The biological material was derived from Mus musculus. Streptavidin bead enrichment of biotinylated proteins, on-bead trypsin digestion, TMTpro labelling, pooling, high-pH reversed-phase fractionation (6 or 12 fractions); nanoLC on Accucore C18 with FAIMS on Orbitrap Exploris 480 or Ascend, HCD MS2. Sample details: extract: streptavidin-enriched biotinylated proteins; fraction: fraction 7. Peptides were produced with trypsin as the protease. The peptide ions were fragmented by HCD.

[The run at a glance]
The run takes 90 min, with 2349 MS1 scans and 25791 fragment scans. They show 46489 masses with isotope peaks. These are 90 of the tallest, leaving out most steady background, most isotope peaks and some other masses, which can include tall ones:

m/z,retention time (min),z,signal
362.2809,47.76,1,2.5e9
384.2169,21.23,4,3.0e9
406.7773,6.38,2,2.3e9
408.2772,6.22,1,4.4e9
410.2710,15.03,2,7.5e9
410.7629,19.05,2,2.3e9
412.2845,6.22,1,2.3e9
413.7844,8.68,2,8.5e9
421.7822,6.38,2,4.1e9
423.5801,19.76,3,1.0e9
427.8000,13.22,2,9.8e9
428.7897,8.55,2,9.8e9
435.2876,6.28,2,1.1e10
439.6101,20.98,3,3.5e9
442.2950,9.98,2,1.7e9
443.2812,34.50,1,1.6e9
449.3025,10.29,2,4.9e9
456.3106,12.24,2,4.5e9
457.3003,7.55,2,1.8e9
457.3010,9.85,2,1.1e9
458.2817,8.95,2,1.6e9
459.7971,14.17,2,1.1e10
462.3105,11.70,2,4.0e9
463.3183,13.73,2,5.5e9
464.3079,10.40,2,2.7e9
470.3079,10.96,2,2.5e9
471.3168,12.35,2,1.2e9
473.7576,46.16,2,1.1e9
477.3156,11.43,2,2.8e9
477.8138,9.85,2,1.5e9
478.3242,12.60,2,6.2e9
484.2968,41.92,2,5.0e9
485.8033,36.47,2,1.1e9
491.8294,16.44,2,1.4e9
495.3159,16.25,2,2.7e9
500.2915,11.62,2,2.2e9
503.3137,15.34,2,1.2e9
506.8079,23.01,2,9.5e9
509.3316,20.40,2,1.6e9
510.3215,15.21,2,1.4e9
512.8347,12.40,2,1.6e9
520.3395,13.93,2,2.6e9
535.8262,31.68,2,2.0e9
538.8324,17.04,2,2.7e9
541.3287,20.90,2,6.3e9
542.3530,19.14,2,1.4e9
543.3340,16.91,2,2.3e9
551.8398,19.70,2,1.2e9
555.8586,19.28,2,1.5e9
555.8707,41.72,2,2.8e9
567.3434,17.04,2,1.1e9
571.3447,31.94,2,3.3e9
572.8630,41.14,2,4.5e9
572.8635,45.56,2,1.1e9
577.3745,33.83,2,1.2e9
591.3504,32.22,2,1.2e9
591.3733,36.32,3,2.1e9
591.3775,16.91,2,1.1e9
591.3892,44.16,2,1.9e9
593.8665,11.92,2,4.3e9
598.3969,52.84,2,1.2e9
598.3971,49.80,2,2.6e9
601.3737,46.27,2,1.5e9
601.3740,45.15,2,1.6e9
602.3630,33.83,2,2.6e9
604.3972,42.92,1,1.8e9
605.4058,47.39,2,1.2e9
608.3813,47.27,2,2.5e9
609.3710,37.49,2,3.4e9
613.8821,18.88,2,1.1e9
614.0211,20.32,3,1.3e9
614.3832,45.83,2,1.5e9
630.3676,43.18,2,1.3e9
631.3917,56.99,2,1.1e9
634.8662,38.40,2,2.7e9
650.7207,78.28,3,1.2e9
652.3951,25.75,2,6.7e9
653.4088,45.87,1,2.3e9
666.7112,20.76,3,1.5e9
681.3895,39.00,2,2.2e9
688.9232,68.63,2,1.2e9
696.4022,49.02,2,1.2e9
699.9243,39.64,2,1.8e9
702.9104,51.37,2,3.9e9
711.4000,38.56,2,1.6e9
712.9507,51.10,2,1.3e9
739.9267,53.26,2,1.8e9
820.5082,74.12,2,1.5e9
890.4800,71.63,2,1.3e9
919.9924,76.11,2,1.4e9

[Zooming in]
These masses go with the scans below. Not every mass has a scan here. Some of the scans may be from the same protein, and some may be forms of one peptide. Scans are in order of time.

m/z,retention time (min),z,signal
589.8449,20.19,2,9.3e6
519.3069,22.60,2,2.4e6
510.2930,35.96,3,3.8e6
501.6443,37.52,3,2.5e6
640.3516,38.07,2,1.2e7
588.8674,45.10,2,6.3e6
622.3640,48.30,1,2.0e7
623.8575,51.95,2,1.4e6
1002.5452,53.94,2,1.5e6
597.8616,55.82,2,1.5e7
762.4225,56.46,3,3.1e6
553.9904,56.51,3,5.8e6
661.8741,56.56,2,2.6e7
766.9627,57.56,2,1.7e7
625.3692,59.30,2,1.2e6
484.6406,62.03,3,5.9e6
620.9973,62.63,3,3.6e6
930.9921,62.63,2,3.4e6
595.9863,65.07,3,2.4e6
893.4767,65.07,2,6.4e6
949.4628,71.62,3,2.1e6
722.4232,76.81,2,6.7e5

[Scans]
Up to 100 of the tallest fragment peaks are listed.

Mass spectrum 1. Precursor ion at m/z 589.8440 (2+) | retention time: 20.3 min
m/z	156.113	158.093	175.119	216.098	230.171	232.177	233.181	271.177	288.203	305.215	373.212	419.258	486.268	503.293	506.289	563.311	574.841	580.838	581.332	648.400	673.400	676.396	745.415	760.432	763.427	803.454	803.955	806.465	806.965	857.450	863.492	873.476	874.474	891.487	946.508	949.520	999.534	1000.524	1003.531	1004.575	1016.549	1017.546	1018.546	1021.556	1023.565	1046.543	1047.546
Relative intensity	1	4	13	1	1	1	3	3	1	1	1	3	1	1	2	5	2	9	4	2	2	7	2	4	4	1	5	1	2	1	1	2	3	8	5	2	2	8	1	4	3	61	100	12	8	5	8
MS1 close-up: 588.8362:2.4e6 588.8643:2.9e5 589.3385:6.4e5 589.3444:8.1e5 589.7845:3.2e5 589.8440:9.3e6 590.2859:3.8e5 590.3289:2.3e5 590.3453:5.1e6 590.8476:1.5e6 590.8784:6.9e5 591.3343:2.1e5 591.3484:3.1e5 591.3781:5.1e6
Match: (tmtpro)-NSGLSQLR
Chance of being right: 0.99
Source protein: HECT domain E3 ubiquitin protein ligase 4 (Hectd4, E9Q2E4)
Labelled peaks: 175.12 = y1 | 580.84 = p-H2O++ | 891.49 = b6 | 676.40 = b4 | 563.31 = b3 | 581.33 = p-NH3++ | 760.43 = y7 | 763.43 = b5 | 158.09 = y1-NH3 | 1004.58 = b7 | 419.26 = b1 | 271.18 = y2-NH3 | 873.48 = b6-H2O | 673.40 = y6 | 648.40 = a4 | 745.42 = b5-H2O | 506.29 = b2 | 503.29 = y4 | 305.22 = intact tag | 863.49 = a6 | 486.27 = y4-NH3 | 288.20 = y2

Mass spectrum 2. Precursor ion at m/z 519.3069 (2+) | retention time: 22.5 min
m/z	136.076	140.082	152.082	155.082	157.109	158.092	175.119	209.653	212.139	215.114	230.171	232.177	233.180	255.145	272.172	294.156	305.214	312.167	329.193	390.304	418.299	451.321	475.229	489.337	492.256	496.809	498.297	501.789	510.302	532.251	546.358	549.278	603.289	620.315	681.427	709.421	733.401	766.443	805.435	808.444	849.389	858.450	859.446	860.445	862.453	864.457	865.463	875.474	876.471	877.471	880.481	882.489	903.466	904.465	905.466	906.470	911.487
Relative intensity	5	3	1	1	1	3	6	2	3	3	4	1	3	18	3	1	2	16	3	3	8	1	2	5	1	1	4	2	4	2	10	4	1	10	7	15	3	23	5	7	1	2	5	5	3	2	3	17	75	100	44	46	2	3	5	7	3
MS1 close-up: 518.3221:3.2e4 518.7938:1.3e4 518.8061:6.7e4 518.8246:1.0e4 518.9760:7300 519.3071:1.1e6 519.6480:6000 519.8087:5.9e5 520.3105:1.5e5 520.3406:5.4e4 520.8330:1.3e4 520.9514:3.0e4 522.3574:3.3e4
Match: (tmtpro)-LAGYGPR
Chance of being right: 0.99
Source protein: Calmodulin-regulated spectrin-associated protein 3 (Camsap3, Q80VC9)
Labelled peaks: 766.44 = b5 | 255.15 = y2-NH3 | 312.17 = y3-NH3 | 709.42 = b4 | 620.32 = y6 | 546.36 = b3 | 418.30 = b1 | 681.43 = a4 | 175.12 = y1 | 489.34 = b2 | 136.08 = imm(Y) | 510.30 = p-H2O++ | 549.28 = y5 | 158.09 = y1-NH3 | 329.19 = y3 | 390.30 = a1 | 272.17 = y2 | 305.21 = intact tag | 475.23 = y4-NH3 | 532.25 = y5-NH3 | 492.26 = y4 | 603.29 = y6-NH3 | 157.11 = y1-H2O

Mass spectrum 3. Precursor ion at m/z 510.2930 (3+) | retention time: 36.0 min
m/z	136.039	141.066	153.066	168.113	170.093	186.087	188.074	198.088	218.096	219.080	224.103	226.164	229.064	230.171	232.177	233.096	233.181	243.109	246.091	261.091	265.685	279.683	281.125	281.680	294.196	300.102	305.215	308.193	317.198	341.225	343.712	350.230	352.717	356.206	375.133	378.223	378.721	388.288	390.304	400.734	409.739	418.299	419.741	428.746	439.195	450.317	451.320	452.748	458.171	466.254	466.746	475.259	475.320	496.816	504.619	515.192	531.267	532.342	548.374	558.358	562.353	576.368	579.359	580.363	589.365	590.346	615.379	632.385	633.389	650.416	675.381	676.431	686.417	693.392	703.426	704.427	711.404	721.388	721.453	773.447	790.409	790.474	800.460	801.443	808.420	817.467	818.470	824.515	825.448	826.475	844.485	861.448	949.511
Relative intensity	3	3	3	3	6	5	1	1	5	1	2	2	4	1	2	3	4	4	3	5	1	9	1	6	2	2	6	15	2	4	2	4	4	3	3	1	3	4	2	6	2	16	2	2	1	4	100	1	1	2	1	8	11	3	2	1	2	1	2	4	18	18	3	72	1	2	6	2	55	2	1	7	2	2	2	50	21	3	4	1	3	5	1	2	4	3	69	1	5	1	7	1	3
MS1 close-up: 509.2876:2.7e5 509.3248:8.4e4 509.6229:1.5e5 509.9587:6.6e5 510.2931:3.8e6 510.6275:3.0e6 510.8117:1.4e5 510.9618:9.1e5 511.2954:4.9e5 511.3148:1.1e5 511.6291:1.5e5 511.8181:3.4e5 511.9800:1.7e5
Match: (tmtpro)-LGTGANMEK(tmtpro)
Chance of being right: 0.99
Source protein: HECT domain E3 ubiquitin protein ligase 4 (Hectd4, E9Q2E4)
Labelled peaks: 451.32 = y1 | 580.36 = y2 | 818.47 = b6 | 633.39 = b4 | 704.43 = b5 | 711.40 = y3 | 562.35 = y2-H2O | 576.37 = b3 | 418.30 = b1 | 475.32 = b2 | 676.43 = a5 | 305.22 = intact tag | 281.68 = y2-H2O++ | 615.38 = b4-H2O | 186.09 = AN internal | 218.10 = NM-CO internal | 261.09 = ME internal | 825.45 = y4 | 790.47 = a6 | 558.36 = b3-H2O | 808.42 = y4-NH3 | 243.11 = GAN internal | 246.09 = NM internal | 356.21 = y3++ | 949.51 = b7 | 233.10 = ME-CO internal | 375.13 = NME internal | 390.30 = a1 | 548.37 = a3 | 801.44 = b6-NH3 | 226.16 = y1++ | 686.42 = b5-H2O | 504.62 = p-NH3+++ | 693.39 = y3-H2O | 800.46 = b6-H2O

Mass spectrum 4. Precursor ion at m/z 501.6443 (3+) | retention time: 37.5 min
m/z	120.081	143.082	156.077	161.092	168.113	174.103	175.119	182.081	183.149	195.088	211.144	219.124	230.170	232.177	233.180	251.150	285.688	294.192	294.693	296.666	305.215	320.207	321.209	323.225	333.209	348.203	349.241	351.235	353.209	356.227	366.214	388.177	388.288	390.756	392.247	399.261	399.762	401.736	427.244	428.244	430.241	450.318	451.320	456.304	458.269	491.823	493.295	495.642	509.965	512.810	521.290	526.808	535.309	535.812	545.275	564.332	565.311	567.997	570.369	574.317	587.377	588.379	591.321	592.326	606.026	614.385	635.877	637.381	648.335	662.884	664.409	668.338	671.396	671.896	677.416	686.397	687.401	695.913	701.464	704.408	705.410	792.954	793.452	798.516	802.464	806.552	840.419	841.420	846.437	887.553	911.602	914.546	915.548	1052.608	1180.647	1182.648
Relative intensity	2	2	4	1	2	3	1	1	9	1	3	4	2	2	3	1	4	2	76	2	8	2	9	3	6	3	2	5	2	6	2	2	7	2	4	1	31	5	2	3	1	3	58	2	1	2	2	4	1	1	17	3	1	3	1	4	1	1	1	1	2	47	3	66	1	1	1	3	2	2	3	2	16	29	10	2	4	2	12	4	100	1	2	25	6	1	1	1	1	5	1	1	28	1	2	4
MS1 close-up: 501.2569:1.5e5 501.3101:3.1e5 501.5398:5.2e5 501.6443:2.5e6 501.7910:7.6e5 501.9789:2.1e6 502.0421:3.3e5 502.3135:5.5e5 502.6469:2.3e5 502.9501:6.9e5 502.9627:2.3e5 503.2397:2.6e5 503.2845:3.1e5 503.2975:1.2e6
Match: (tmtpro)-SEALPLHK(tmtpro)
Chance of being right: 0.99
Source protein: HECT domain E3 ubiquitin protein ligase 4 (Hectd4, E9Q2E4)
Labelled peaks: 705.41 = b4 | 294.69 = y2++ | 592.33 = b3 | 451.32 = y1 | 588.38 = y2 | 399.76 = y4++ | 915.55 = b6 | 798.52 = y4 | 521.29 = b2 | 701.46 = y3 | 677.42 = a4 | 183.15 = LP-CO internal | 305.22 = intact tag | 802.46 = b5 | 887.55 = a6 | 351.24 = y3++ | 564.33 = a3 | 495.64 = p-H2O+++ | 392.25 = b1 | 687.40 = b4-H2O | 348.20 = PLH internal | 211.14 = LP internal | 526.81 = b7++ | 456.30 = y5++ | 493.30 = a2 | 491.82 = y6++ | 570.37 = y2-H2O | 251.15 = LH internal | 1052.61 = b7 | 911.60 = y5 | 574.32 = b3-H2O

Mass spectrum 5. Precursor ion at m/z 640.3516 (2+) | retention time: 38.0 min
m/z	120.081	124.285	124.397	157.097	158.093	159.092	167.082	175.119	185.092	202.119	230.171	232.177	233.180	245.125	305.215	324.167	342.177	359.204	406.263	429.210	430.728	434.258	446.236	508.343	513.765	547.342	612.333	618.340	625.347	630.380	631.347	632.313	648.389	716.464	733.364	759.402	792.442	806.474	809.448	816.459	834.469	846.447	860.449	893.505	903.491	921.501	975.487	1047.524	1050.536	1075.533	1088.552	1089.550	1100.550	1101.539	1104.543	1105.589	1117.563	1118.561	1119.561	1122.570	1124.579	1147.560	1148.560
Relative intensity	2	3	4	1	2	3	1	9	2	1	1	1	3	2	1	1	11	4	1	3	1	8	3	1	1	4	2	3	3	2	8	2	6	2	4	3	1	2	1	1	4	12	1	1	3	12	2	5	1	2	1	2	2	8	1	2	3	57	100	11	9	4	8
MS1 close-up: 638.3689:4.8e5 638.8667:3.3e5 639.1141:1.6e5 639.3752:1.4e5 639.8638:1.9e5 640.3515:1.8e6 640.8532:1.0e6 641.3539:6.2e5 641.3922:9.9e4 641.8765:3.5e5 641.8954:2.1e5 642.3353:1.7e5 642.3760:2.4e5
Match: (tmtpro)-EITWSPSR
Chance of being right: 0.99
Source protein: HECT domain E3 ubiquitin protein ligase 4 (Hectd4, E9Q2E4)
Labelled peaks: 846.45 = y7 | 921.50 = b5 | 342.18 = y3-NH3 | 175.12 = y1 | 631.35 = p-H2O++ | 434.26 = b1 | 648.39 = b3 | 733.36 = y6 | 547.34 = b2 | 834.47 = b4 | 359.20 = y3 | 159.09 = imm(W) | 429.21 = y4-NH3 | 903.49 = b5-H2O | 446.24 = y4 | 632.31 = y5 | 1105.59 = b7 | 806.47 = a4 | 158.09 = y1-NH3 | 245.13 = y2-NH3 | 630.38 = b3-H2O | 893.51 = a5 | 816.46 = b4-H2O | 406.26 = a1 | 305.22 = intact tag

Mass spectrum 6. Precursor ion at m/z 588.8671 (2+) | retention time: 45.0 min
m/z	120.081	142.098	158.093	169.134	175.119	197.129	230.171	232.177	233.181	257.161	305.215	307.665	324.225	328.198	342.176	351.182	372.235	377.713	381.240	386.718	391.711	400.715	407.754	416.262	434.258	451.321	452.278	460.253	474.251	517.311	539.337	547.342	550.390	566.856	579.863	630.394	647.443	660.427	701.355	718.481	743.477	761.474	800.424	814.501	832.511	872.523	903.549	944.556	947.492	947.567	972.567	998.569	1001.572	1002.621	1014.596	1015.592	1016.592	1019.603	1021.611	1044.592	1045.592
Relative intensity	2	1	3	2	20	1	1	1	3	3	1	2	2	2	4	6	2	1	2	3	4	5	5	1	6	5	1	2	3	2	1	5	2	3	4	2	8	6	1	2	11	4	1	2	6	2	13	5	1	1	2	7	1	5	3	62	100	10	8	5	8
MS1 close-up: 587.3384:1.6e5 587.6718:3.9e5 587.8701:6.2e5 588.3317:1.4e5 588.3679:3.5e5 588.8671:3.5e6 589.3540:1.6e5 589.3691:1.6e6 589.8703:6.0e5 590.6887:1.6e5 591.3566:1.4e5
Match: (tmtpro)-ELLTAAVR
Chance of being right: 0.99
Source protein: HECT domain E3 ubiquitin protein ligase 4 (Hectd4, E9Q2E4)
Labelled peaks: 175.12 = y1 | 903.55 = b6 | 743.48 = y7 | 832.51 = b5 | 434.26 = b1 | 660.43 = b3 | 547.34 = b2 | 1002.62 = b7 | 761.47 = b4 | 579.86 = p-H2O++ | 257.16 = y2-NH3 | 158.09 = y1-NH3 | 630.39 = y6 | 814.50 = b5-H2O | 517.31 = y5 | 328.20 = y3-NH3 | 305.22 = intact tag | 416.26 = y4

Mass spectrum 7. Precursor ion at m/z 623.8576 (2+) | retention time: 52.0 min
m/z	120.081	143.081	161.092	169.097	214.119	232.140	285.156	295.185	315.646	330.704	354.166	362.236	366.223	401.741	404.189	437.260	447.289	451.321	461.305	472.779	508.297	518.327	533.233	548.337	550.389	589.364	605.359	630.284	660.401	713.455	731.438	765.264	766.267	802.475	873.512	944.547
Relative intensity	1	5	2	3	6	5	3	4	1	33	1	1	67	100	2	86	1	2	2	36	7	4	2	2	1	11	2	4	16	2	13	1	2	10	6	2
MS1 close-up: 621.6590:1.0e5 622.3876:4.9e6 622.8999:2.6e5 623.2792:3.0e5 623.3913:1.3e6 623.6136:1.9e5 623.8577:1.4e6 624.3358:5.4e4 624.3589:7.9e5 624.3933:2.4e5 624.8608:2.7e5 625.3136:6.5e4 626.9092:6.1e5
Match: (tmtpro)-AAAAAAAAAAAAA
Chance of being right: 0.90
Source protein: HECT domain E3 ubiquitin protein ligase 4 (Hectd4, E9Q2E4) (or a close relative)
Labelled peaks: 660.40 = b5 | 731.44 = b6 | 589.36 = b4 | 802.48 = b7 | 214.12 = y3-H2O | 873.51 = b8 | 143.08 = y2-H2O | 518.33 = b3 | 285.16 = y4-H2O | 944.55 = b9 | 161.09 = y2 | 447.29 = b2

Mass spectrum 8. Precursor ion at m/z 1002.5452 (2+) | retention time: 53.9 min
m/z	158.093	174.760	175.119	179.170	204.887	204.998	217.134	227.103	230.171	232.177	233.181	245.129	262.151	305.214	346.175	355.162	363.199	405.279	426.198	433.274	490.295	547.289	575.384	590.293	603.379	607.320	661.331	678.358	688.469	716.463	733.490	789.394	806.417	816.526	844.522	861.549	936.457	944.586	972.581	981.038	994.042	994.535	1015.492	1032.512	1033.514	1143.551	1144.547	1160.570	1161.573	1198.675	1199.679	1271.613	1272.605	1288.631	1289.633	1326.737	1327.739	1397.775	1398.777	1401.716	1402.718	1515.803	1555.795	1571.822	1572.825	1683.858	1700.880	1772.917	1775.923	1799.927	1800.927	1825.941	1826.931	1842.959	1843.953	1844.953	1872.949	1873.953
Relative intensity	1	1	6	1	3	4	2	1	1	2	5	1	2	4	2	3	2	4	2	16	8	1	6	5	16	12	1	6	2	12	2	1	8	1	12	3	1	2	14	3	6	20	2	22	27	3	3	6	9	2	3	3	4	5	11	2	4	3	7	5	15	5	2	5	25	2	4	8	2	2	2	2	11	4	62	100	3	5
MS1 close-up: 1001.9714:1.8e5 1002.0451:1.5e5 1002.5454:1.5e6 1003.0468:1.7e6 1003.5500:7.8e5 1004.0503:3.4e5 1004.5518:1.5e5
Match: (tmtpro)-QGLLQQPEQAPFTSR
Chance of being right: 0.99
Source protein: HECT domain E3 ubiquitin protein ligase 4 (Hectd4, E9Q2E4)
Labelled peaks: 1033.51 = y9 isotope | 1032.51 = y9 | 433.27 = b1 | 603.38 = b3 | 972.58 = b6 | 716.46 = b4 | 844.52 = b5 | 607.32 = y5 | 490.30 = b2 | 806.42 = y7 | 175.12 = y1 | 575.38 = a3 | 994.04 = p-NH3++ | 678.36 = y6 | 1160.57 = y10 | 1288.63 = y11 | 1571.82 = y14 | 1401.72 = y12 | 590.29 = y5-NH3 | 305.21 = intact tag | 405.28 = a1 | 1397.78 = b10 | 1271.61 = y11-NH3 | 1144.55 = y10-NH3 isotope | 1199.68 = b8 isotope | 1143.55 = y10-NH3 | 355.16 = QPE internal | 1326.74 = b9 | 346.18 = y3-NH3 | 262.15 = y2 | 944.59 = a6 | 688.47 = a4 | 1198.68 = b8 | 363.20 = y3 | 1015.49 = y9-NH3 | 426.20 = PEQA internal | 816.53 = a5 | 789.39 = y7-NH3 | 158.09 = y1-NH3 | 661.33 = y6-NH3

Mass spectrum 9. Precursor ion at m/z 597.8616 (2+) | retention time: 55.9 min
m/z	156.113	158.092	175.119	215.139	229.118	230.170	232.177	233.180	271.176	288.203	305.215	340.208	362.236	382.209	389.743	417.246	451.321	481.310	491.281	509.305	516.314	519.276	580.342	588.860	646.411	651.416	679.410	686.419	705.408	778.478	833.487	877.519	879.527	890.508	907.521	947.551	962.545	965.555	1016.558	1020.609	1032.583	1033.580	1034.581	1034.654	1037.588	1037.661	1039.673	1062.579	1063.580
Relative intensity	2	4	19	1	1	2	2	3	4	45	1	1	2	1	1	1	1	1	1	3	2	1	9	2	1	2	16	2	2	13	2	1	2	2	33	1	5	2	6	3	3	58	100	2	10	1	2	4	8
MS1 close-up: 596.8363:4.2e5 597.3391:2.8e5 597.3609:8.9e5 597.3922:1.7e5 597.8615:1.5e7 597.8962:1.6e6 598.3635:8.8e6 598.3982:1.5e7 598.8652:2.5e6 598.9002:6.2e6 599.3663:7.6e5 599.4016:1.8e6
Match: (tmtpro)-GFAVVEIR
Chance of being right: 0.99
Source protein: HECT domain E3 ubiquitin protein ligase 4 (Hectd4, E9Q2E4)
Labelled peaks: 288.20 = y2 | 907.52 = b6 | 175.12 = y1 | 679.41 = b4 | 778.48 = b5 | 580.34 = b3 | 271.18 = y2-NH3 | 158.09 = y1-NH3 | 509.31 = b2 | 1020.61 = b7 | 362.24 = b1 | 686.42 = y6 | 833.49 = y7 | 879.53 = a6 | 651.42 = a4 | 588.86 = p-H2O++ | 516.31 = y4 | 229.12 = VE internal | 305.22 = intact tag | 417.25 = y3 | 481.31 = a2

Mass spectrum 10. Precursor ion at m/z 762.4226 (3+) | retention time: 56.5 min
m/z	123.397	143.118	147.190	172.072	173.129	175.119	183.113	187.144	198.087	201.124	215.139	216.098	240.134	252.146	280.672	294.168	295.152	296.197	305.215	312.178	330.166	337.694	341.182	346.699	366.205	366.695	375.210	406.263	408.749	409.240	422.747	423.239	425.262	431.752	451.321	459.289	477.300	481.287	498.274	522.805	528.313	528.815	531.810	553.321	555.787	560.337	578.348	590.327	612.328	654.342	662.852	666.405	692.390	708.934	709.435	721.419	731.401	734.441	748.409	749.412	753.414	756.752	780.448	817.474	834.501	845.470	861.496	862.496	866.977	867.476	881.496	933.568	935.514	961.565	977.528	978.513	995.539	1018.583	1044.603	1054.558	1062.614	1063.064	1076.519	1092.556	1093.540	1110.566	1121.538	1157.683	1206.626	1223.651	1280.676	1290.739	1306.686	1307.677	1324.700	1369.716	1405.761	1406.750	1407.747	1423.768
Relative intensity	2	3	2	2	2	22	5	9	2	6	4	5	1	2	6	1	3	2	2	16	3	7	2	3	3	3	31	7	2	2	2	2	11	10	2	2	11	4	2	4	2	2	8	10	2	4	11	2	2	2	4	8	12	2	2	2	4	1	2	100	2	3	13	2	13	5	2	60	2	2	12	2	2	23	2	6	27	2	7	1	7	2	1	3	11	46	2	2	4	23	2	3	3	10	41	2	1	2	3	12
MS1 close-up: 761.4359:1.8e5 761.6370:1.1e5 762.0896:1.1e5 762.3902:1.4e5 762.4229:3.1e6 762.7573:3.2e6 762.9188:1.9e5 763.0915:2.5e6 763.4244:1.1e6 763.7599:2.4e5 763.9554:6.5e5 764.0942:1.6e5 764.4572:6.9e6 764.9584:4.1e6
Match: (tmtpro)-TATNGLVTLDNTNLQIHR
Chance of being right: 0.99
Source protein: HECT domain E3 ubiquitin protein ligase 4 (Hectd4, E9Q2E4)
Labelled peaks: 749.41 = b5 | 862.50 = b6 | 1110.57 = y9 | 1324.70 = y11 | 995.54 = y8 | 961.57 = b7 | 1223.65 = y10 | 175.12 = y1 | 312.18 = y2 | 780.45 = y6 | 834.50 = a6 | 1423.77 = y12 | 881.50 = y7 | 692.39 = b4 | 477.30 = b2 | 1093.54 = y9-NH3 | 578.35 = b3 | 425.26 = y3 | 553.32 = y4 | 1307.68 = y11-NH3 | 187.14 = TL-CO internal | 666.41 = y5 | 406.26 = b1 | 1044.60 = b8-H2O | 1062.61 = b8 | 201.12 = VT internal | 978.51 = y8-NH3 | 216.10 = TN internal | 845.47 = b6-NH3 | 183.11 = VT-H2O internal | 1206.63 = y10-NH3 | 662.85 = y11++ | 560.34 = b3-H2O | 215.14 = TL internal | 731.40 = b5-H2O | 1092.56 = y9-H2O | 330.17 = TLD internal | 1306.69 = y11-H2O | 295.15 = y2-NH3 | 756.75 = p-NH3+++ | 1407.75 = y12-NH3 isotope | 498.27 = y8++ | 612.33 = y10++ | 198.09 = TN-H2O internal | 1406.75 = y12-NH3 | 933.57 = a7 | 305.22 = intact tag | 555.79 = y9++ | 654.34 = y11-NH3++ | 173.13 = VT-CO internal | 172.07 = NG internal | 721.42 = a5 | 977.53 = y8-H2O | 1157.68 = b9-H2O | 459.29 = b2-H2O | 1405.76 = y12-H2O | 294.17 = y2-H2O

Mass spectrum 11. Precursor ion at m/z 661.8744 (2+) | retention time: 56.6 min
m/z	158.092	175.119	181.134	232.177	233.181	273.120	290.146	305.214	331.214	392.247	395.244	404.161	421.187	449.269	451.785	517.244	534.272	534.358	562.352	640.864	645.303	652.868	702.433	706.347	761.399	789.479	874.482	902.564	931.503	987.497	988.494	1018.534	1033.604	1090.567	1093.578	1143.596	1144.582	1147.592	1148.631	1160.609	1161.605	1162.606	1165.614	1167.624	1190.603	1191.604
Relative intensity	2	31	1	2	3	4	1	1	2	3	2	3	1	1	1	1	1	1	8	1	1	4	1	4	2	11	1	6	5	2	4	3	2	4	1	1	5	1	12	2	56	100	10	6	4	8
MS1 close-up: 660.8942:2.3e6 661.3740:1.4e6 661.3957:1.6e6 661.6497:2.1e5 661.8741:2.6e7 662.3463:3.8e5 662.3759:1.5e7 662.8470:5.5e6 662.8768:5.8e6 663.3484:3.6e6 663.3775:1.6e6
Match: (tmtpro)-SGLVQLMDR
Chance of being right: 0.99
Source protein: HECT domain E3 ubiquitin protein ligase 4 (Hectd4, E9Q2E4)
Labelled peaks: 175.12 = y1 | 1148.63 = b8 | 789.48 = b5 | 562.35 = b3 | 902.56 = b6 | 931.50 = y8 | 652.87 = p-H2O++ | 273.12 = y2-NH3 | 392.25 = b1 | 404.16 = y3-NH3 | 761.40 = y6 | 158.09 = y1-NH3 | 1033.60 = b7 | 534.36 = a3 | 534.27 = y4 | 449.27 = b2 | 874.48 = y7 | 421.19 = y3 | 290.15 = y2 | 305.21 = intact tag | 645.30 = y5-NH3 | 517.24 = y4-NH3

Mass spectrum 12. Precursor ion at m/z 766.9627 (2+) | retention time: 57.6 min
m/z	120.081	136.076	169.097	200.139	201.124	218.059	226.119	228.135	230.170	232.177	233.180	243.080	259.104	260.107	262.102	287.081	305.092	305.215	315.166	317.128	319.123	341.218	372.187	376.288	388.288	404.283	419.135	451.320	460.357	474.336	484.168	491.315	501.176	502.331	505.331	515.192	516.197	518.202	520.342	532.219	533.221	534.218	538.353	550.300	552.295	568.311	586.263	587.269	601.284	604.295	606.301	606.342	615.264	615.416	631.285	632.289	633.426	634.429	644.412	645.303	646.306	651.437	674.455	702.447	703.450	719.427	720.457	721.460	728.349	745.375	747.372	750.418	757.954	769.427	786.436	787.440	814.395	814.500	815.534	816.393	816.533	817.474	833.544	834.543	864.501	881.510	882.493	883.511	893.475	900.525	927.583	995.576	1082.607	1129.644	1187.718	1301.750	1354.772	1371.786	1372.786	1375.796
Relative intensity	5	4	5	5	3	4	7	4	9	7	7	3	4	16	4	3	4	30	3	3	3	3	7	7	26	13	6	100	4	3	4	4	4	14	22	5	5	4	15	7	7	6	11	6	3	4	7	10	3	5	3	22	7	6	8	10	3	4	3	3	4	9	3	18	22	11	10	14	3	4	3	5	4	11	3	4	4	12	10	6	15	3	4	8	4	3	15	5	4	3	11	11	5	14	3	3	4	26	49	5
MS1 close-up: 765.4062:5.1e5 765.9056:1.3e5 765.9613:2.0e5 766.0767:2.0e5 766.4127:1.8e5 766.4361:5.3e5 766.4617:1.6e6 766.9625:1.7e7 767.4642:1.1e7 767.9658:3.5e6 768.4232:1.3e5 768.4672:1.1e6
Match: (tmtpro)-VSDIYLSK(tmtpro)
Chance of being right: 0.99
Source protein: HECT domain E3 ubiquitin protein ligase 4 (Hectd4, E9Q2E4)
Labelled peaks: 451.32 = y1 | 305.22 = intact tag | 606.34 = b3 | 520.34 = y2-H2O | 882.49 = b5 | 1129.64 = y7 | 404.28 = b1 | 814.50 = y4 | 995.58 = b6 | 927.58 = y5 | 538.35 = y2 | 719.43 = b4 | 651.44 = y3 | 376.29 = a1 | 1082.61 = b7 | 757.95 = p-H2O++ | 136.08 = imm(Y) | 491.32 = b2 | 633.43 = y3-H2O

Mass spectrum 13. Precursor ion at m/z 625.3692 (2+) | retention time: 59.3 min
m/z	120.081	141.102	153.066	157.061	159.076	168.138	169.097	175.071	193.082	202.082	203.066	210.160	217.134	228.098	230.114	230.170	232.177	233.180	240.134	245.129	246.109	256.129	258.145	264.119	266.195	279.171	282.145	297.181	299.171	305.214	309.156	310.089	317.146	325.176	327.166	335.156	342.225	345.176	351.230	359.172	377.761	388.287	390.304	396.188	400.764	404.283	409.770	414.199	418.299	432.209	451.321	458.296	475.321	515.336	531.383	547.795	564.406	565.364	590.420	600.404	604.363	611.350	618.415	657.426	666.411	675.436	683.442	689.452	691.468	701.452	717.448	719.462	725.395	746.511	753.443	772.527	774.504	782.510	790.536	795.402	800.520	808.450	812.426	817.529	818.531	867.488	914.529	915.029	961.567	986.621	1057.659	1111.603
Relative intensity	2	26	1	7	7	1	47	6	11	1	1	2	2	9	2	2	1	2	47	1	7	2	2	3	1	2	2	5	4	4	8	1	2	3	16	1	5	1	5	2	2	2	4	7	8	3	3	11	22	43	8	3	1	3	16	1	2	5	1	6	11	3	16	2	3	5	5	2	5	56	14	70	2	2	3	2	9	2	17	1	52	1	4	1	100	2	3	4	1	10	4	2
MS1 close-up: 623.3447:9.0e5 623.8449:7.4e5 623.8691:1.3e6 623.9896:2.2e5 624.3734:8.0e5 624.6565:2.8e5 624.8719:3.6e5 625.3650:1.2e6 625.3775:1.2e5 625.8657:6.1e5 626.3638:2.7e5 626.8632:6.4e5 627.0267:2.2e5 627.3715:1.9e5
Match: (tmtpro)-LLSTVPAASS
Chance of being right: 0.99
Source protein: HECT domain E3 ubiquitin protein ligase 4 (Hectd4, E9Q2E4)
Labelled peaks: 818.53 = b5 | 719.46 = b4 | 701.45 = b4-H2O | 800.52 = b5-H2O | 240.13 = PAA internal | 169.10 = PA internal | 432.21 = y5 | 141.10 = PA-CO internal | 418.30 = b1 | 790.54 = a5 | 327.17 = PAAS internal | 531.38 = b2 | 618.42 = b3 | 414.20 = y5-H2O | 193.08 = y2 | 986.62 = b7 | 159.08 = AS internal | 246.11 = y3-H2O | 175.07 = y2-H2O | 600.40 = b3-H2O | 691.47 = a4 | 1057.66 = b8 | 305.21 = intact tag | 390.30 = a1 | 264.12 = y3 | 230.11 = AAS internal | 317.15 = y4-H2O | 335.16 = y4 | 590.42 = a3

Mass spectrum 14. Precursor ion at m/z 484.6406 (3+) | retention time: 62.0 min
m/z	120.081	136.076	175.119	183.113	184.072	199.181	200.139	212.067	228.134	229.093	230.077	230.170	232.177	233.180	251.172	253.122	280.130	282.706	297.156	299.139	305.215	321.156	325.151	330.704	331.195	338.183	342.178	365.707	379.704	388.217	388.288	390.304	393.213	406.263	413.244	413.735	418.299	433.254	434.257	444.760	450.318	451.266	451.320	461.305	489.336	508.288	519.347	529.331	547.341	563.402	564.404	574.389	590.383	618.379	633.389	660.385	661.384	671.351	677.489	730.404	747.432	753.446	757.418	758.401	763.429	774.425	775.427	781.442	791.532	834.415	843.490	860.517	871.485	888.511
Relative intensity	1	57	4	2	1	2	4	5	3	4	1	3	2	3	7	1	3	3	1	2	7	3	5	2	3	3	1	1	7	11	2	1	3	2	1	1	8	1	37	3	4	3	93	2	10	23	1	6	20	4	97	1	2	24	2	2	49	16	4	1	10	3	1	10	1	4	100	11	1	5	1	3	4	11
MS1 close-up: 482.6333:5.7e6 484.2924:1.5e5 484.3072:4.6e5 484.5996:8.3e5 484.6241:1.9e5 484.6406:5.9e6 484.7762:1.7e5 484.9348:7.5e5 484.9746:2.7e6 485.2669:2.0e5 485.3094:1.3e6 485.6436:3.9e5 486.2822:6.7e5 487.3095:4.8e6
Match: (tmtpro)-EINNLLK(tmtpro)
Chance of being right: 0.70
Other possibilities: (tmtpro)-ELNNLLK(tmtpro) [0.25]
Source protein: HECT domain E3 ubiquitin protein ligase 4 (Hectd4, E9Q2E4) (or a close relative)
Labelled peaks for the first candidate: 775.43 = b4 | 564.40 = y2 | 451.32 = y1 | 661.38 = b3 | 434.26 = b1 | 547.34 = b2 | 888.51 = b5 | 747.43 = a4 | 758.40 = b4-NH3 | 305.22 = intact tag | 529.33 = b2-H2O | 229.09 = NN internal | 677.49 = y3 | 871.49 = b5-NH3 | 200.14 = IN-CO internal | 228.13 = IN internal | 860.52 = a5 | 282.71 = y2++ | 406.26 = a1 | 633.39 = a3 | 342.18 = INN internal | 519.35 = a2 | 791.53 = y4 | 757.42 = b4-H2O

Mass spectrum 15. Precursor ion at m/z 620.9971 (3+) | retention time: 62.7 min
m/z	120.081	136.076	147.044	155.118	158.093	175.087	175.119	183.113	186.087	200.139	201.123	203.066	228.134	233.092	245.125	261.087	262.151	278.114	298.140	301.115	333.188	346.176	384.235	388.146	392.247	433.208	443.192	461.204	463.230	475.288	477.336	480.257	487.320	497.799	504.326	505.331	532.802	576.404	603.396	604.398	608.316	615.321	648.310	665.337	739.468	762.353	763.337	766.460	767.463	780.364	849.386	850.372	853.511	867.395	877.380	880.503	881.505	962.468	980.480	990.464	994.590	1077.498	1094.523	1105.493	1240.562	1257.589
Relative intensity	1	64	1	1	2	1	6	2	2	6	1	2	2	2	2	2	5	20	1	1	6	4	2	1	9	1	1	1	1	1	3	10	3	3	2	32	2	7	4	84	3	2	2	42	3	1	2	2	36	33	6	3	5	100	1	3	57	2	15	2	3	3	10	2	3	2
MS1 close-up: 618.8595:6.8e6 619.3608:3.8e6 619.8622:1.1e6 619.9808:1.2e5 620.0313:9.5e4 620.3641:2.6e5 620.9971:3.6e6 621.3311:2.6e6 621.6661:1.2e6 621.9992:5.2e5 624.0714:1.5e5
Match: (tmtpro)-SLVYNISDGQFASR
Chance of being right: 0.99
Source protein: HECT domain E3 ubiquitin protein ligase 4 (Hectd4, E9Q2E4)
Labelled peaks: 867.40 = y8 | 604.40 = b3 | 136.08 = imm(Y) | 881.51 = b5 | 665.34 = y6 | 767.46 = b4 | 780.36 = y7 | 505.33 = b2 | 278.11 = YN internal | 980.48 = y9 | 480.26 = y4 | 1094.52 = y10 | 392.25 = b1 | 576.40 = a3 | 200.14 = NI-CO internal | 175.12 = y1 | 333.19 = y3 | 849.39 = y8-H2O | 262.15 = y2 | 853.51 = a5 | 608.32 = y5 | 477.34 = a2 | 850.37 = y8-NH3 | 487.32 = b2-H2O | 994.59 = b6 | 1077.50 = y10-NH3 | 739.47 = a4 | 1240.56 = y11-NH3 | 1257.59 = y11 | 186.09 = GQ internal | 648.31 = y6-NH3 | 245.13 = y2-NH3 | 203.07 = SD internal | 962.47 = y9-H2O | 158.09 = y1-NH3 | 615.32 = p-NH3+++ | 228.13 = NI internal | 183.11 = IS-H2O internal | 763.34 = y7-NH3 | 762.35 = y7-H2O | 201.12 = IS internal | 463.23 = y4-NH3 | 301.12 = DGQ internal | 388.15 = SDGQ internal | 120.08 = imm(F)

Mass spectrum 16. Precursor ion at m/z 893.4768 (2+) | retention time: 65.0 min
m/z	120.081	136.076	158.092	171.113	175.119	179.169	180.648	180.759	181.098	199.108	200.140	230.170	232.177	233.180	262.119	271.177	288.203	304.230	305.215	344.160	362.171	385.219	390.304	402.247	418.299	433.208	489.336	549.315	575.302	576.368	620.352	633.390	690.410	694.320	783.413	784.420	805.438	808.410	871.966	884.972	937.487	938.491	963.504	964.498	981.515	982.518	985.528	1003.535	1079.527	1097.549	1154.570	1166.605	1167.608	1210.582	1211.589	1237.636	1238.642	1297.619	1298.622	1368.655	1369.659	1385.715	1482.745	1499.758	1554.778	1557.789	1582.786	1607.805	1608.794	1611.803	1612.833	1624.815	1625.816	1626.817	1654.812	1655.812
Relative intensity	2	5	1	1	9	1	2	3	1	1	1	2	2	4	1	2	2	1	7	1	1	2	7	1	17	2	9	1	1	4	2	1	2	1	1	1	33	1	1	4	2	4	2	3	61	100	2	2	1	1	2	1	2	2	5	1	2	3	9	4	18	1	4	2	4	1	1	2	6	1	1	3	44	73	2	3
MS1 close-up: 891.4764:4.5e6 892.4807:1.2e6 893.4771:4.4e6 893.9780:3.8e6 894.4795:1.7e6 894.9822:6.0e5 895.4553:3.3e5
Match: (tmtpro)-LASGGDPTYAFNIR
Chance of being right: 0.99
Source protein: HECT domain E3 ubiquitin protein ligase 4 (Hectd4, E9Q2E4)
Labelled peaks: 981.52 = y8 | 805.44 = b6 | 418.30 = b1 | 175.12 = y1 | 489.34 = b2 | 390.30 = a1 | 305.22 = intact tag | 136.08 = imm(Y) | 576.37 = b3 | 1368.66 = y13 | 1297.62 = y12 | 620.35 = y5 | 120.08 = imm(F) | 385.22 = y3-NH3 | 1003.54 = b8 | 433.21 = PTYA internal | 1210.58 = y11 | 963.50 = y8-H2O | 271.18 = y2-NH3 | 985.53 = b8-H2O | 690.41 = b5 | 288.20 = y2 | 633.39 = b4 | 549.32 = y4 | 402.25 = y3 | 158.09 = y1-NH3 | 1237.64 = b10 | 783.41 = y6 | 362.17 = PTY internal | 694.32 = PTYAFN internal | 344.16 = PTY-H2O internal | 1166.61 = b9

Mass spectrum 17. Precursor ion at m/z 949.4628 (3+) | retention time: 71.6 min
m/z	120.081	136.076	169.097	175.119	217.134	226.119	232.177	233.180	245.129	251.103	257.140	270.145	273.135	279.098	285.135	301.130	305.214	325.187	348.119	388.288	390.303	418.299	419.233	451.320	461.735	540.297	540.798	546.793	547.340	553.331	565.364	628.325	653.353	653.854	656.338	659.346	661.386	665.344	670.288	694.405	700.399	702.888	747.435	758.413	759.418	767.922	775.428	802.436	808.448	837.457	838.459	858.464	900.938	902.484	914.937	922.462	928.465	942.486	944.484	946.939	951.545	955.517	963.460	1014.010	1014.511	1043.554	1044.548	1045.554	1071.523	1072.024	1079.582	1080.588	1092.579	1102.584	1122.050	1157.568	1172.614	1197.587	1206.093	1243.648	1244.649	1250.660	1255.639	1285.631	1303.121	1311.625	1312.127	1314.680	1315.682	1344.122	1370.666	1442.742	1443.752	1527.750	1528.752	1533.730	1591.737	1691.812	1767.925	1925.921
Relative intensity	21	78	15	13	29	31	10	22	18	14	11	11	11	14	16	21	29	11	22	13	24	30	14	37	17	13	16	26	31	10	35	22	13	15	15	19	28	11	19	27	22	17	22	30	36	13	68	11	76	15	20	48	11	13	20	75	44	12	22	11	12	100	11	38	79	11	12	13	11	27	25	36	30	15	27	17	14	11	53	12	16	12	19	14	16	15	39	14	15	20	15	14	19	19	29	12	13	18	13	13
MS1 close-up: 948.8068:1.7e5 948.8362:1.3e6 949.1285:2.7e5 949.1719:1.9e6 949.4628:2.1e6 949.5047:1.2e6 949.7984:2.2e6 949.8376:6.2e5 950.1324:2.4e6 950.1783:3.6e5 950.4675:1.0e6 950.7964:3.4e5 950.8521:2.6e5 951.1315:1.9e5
Match: (tmtpro)-LENNM(ox)PFFYDYHFNENK(tmtpro)
Chance of being right: 0.99
Source protein: HECT domain E3 ubiquitin protein ligase 4 (Hectd4, E9Q2E4)
Labelled peaks: 955.52 = y5 | 136.08 = imm(Y) | 808.45 = y4 | 922.46 = b5 | 775.43 = b4 | 858.46 = b5-CH4SO | 451.32 = y1 | 565.36 = y2 | 547.34 = b2 | 418.30 = b1 | 1092.58 = y6 | 305.21 = intact tag | 1528.75 = b10-CH4SO isotope | 661.39 = b3 | 694.41 = y3 | 546.79 = y6++ | 390.30 = a1 | 628.33 = y7++ | 747.44 = a4 | 120.08 = imm(F) | 1527.75 = b10-CH4SO | 670.29 = PFFYD internal | 1255.64 = y7 | 1102.58 = b7-CH4SO | 1370.67 = y8 | 1591.74 = b10 | 1533.73 = y9

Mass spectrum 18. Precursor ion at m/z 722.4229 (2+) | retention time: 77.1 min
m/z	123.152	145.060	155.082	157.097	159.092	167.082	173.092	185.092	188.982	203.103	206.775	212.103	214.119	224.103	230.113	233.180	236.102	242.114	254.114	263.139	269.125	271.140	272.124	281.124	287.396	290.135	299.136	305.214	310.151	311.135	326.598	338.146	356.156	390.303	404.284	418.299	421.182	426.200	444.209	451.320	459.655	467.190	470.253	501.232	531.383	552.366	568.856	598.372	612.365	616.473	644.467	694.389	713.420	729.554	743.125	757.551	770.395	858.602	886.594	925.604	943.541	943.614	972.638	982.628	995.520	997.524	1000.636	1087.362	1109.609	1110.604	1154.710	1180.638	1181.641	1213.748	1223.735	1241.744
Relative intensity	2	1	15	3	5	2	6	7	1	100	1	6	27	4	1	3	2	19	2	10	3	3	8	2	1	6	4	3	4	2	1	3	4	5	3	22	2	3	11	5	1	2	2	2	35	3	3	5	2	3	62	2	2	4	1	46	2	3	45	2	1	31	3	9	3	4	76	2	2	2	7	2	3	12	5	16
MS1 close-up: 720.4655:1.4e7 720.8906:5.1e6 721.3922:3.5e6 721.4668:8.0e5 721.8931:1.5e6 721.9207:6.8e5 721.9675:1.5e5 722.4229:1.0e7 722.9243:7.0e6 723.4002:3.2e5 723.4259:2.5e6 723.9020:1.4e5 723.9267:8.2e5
Match: (tmtpro)-LLLLEGGPGSPS
Chance of being right: 0.99
Source protein: HECT domain E3 ubiquitin protein ligase 4 (Hectd4, E9Q2E4)
Labelled peaks: 203.10 = y2 | 1000.64 = b7 | 644.47 = b3 | 757.55 = b4 | 886.59 = b5 | 531.38 = b2 | 943.61 = b6 | 418.30 = b1 | 242.11 = PGS internal | 1241.74 = b10 | 155.08 = GP internal | 1213.75 = a10 | 444.21 = y5 | 982.63 = b7-H2O | 272.12 = y3-H2O | 1154.71 = b9 | 185.09 = y2-H2O | 212.10 = GGP internal | 290.14 = y3 | 390.30 = a1 | 1223.74 = b10-H2O | 224.10 = PGS-H2O internal | 299.14 = GPGS internal | 729.55 = a4 | 426.20 = y5-H2O | 269.13 = GGPG internal | 858.60 = a5 | 305.21 = intact tag | 972.64 = a7 | 616.47 = a3 | 925.60 = b6-H2O | 713.42 = p-H2O++ | 501.23 = y6 | 145.06 = GS internal

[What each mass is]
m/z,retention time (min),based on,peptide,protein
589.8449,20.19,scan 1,(tmtpro)-NSGLSQLR,Hectd4
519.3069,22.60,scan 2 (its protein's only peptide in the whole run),(tmtpro)-LAGYGPR,Camsap3 (rests on one peptide)
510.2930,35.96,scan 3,(tmtpro)-LGTGANMEK(tmtpro),Hectd4
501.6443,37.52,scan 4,(tmtpro)-SEALPLHK(tmtpro),Hectd4
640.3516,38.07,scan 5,(tmtpro)-EITWSPSR,Hectd4
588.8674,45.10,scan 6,(tmtpro)-ELLTAAVR,Hectd4
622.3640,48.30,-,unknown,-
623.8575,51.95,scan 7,(tmtpro)-AAAAAAAAAAAAA,Hectd4 (or a close relative)
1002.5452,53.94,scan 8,(tmtpro)-QGLLQQPEQAPFTSR,Hectd4
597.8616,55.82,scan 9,(tmtpro)-GFAVVEIR,Hectd4
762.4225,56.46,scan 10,(tmtpro)-TATNGLVTLDNTNLQIHR,Hectd4
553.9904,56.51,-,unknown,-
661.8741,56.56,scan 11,(tmtpro)-SGLVQLMDR,Hectd4
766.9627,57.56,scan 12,(tmtpro)-VSDIYLSK(tmtpro),Hectd4
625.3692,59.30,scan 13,(tmtpro)-LLSTVPAASS,Hectd4
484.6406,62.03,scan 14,(tmtpro)-EINNLLK(tmtpro) (I or L uncertain),Hectd4 (or a close relative)
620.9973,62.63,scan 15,(tmtpro)-SLVYNISDGQFASR,Hectd4
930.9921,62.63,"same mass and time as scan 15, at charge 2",(tmtpro)-SLVYNISDGQFASR,Hectd4
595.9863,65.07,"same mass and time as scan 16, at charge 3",(tmtpro)-LASGGDPTYAFNIR,Hectd4
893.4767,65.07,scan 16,(tmtpro)-LASGGDPTYAFNIR,Hectd4
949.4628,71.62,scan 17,(tmtpro)-LENNM(ox)PFFYDYHFNENK(tmtpro),Hectd4
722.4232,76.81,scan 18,(tmtpro)-LLLLEGGPGSPS,Hectd4

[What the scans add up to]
- Scans 1, 3, 4, 5, 6, 7, 8, 9, 10, 11, 12, 13, 14, 15, 16, 17 and 18: 17 peptides of HECT domain E3 ubiquitin protein ligase 4 (Hectd4, E9Q2E4). These scans cover residues 5-17, 133-147, 266-277, 570-583, 789-795, 804-811, 871-880, 1403-1419, 1627-1634, 1712-1720, 1982-1990, 2228-2235, 2362-2369, 2840-2857, 3589-3596, 3699-3706 and 4048-4061 of its 4418 residues. 2 of the peptides could also come from a close relative.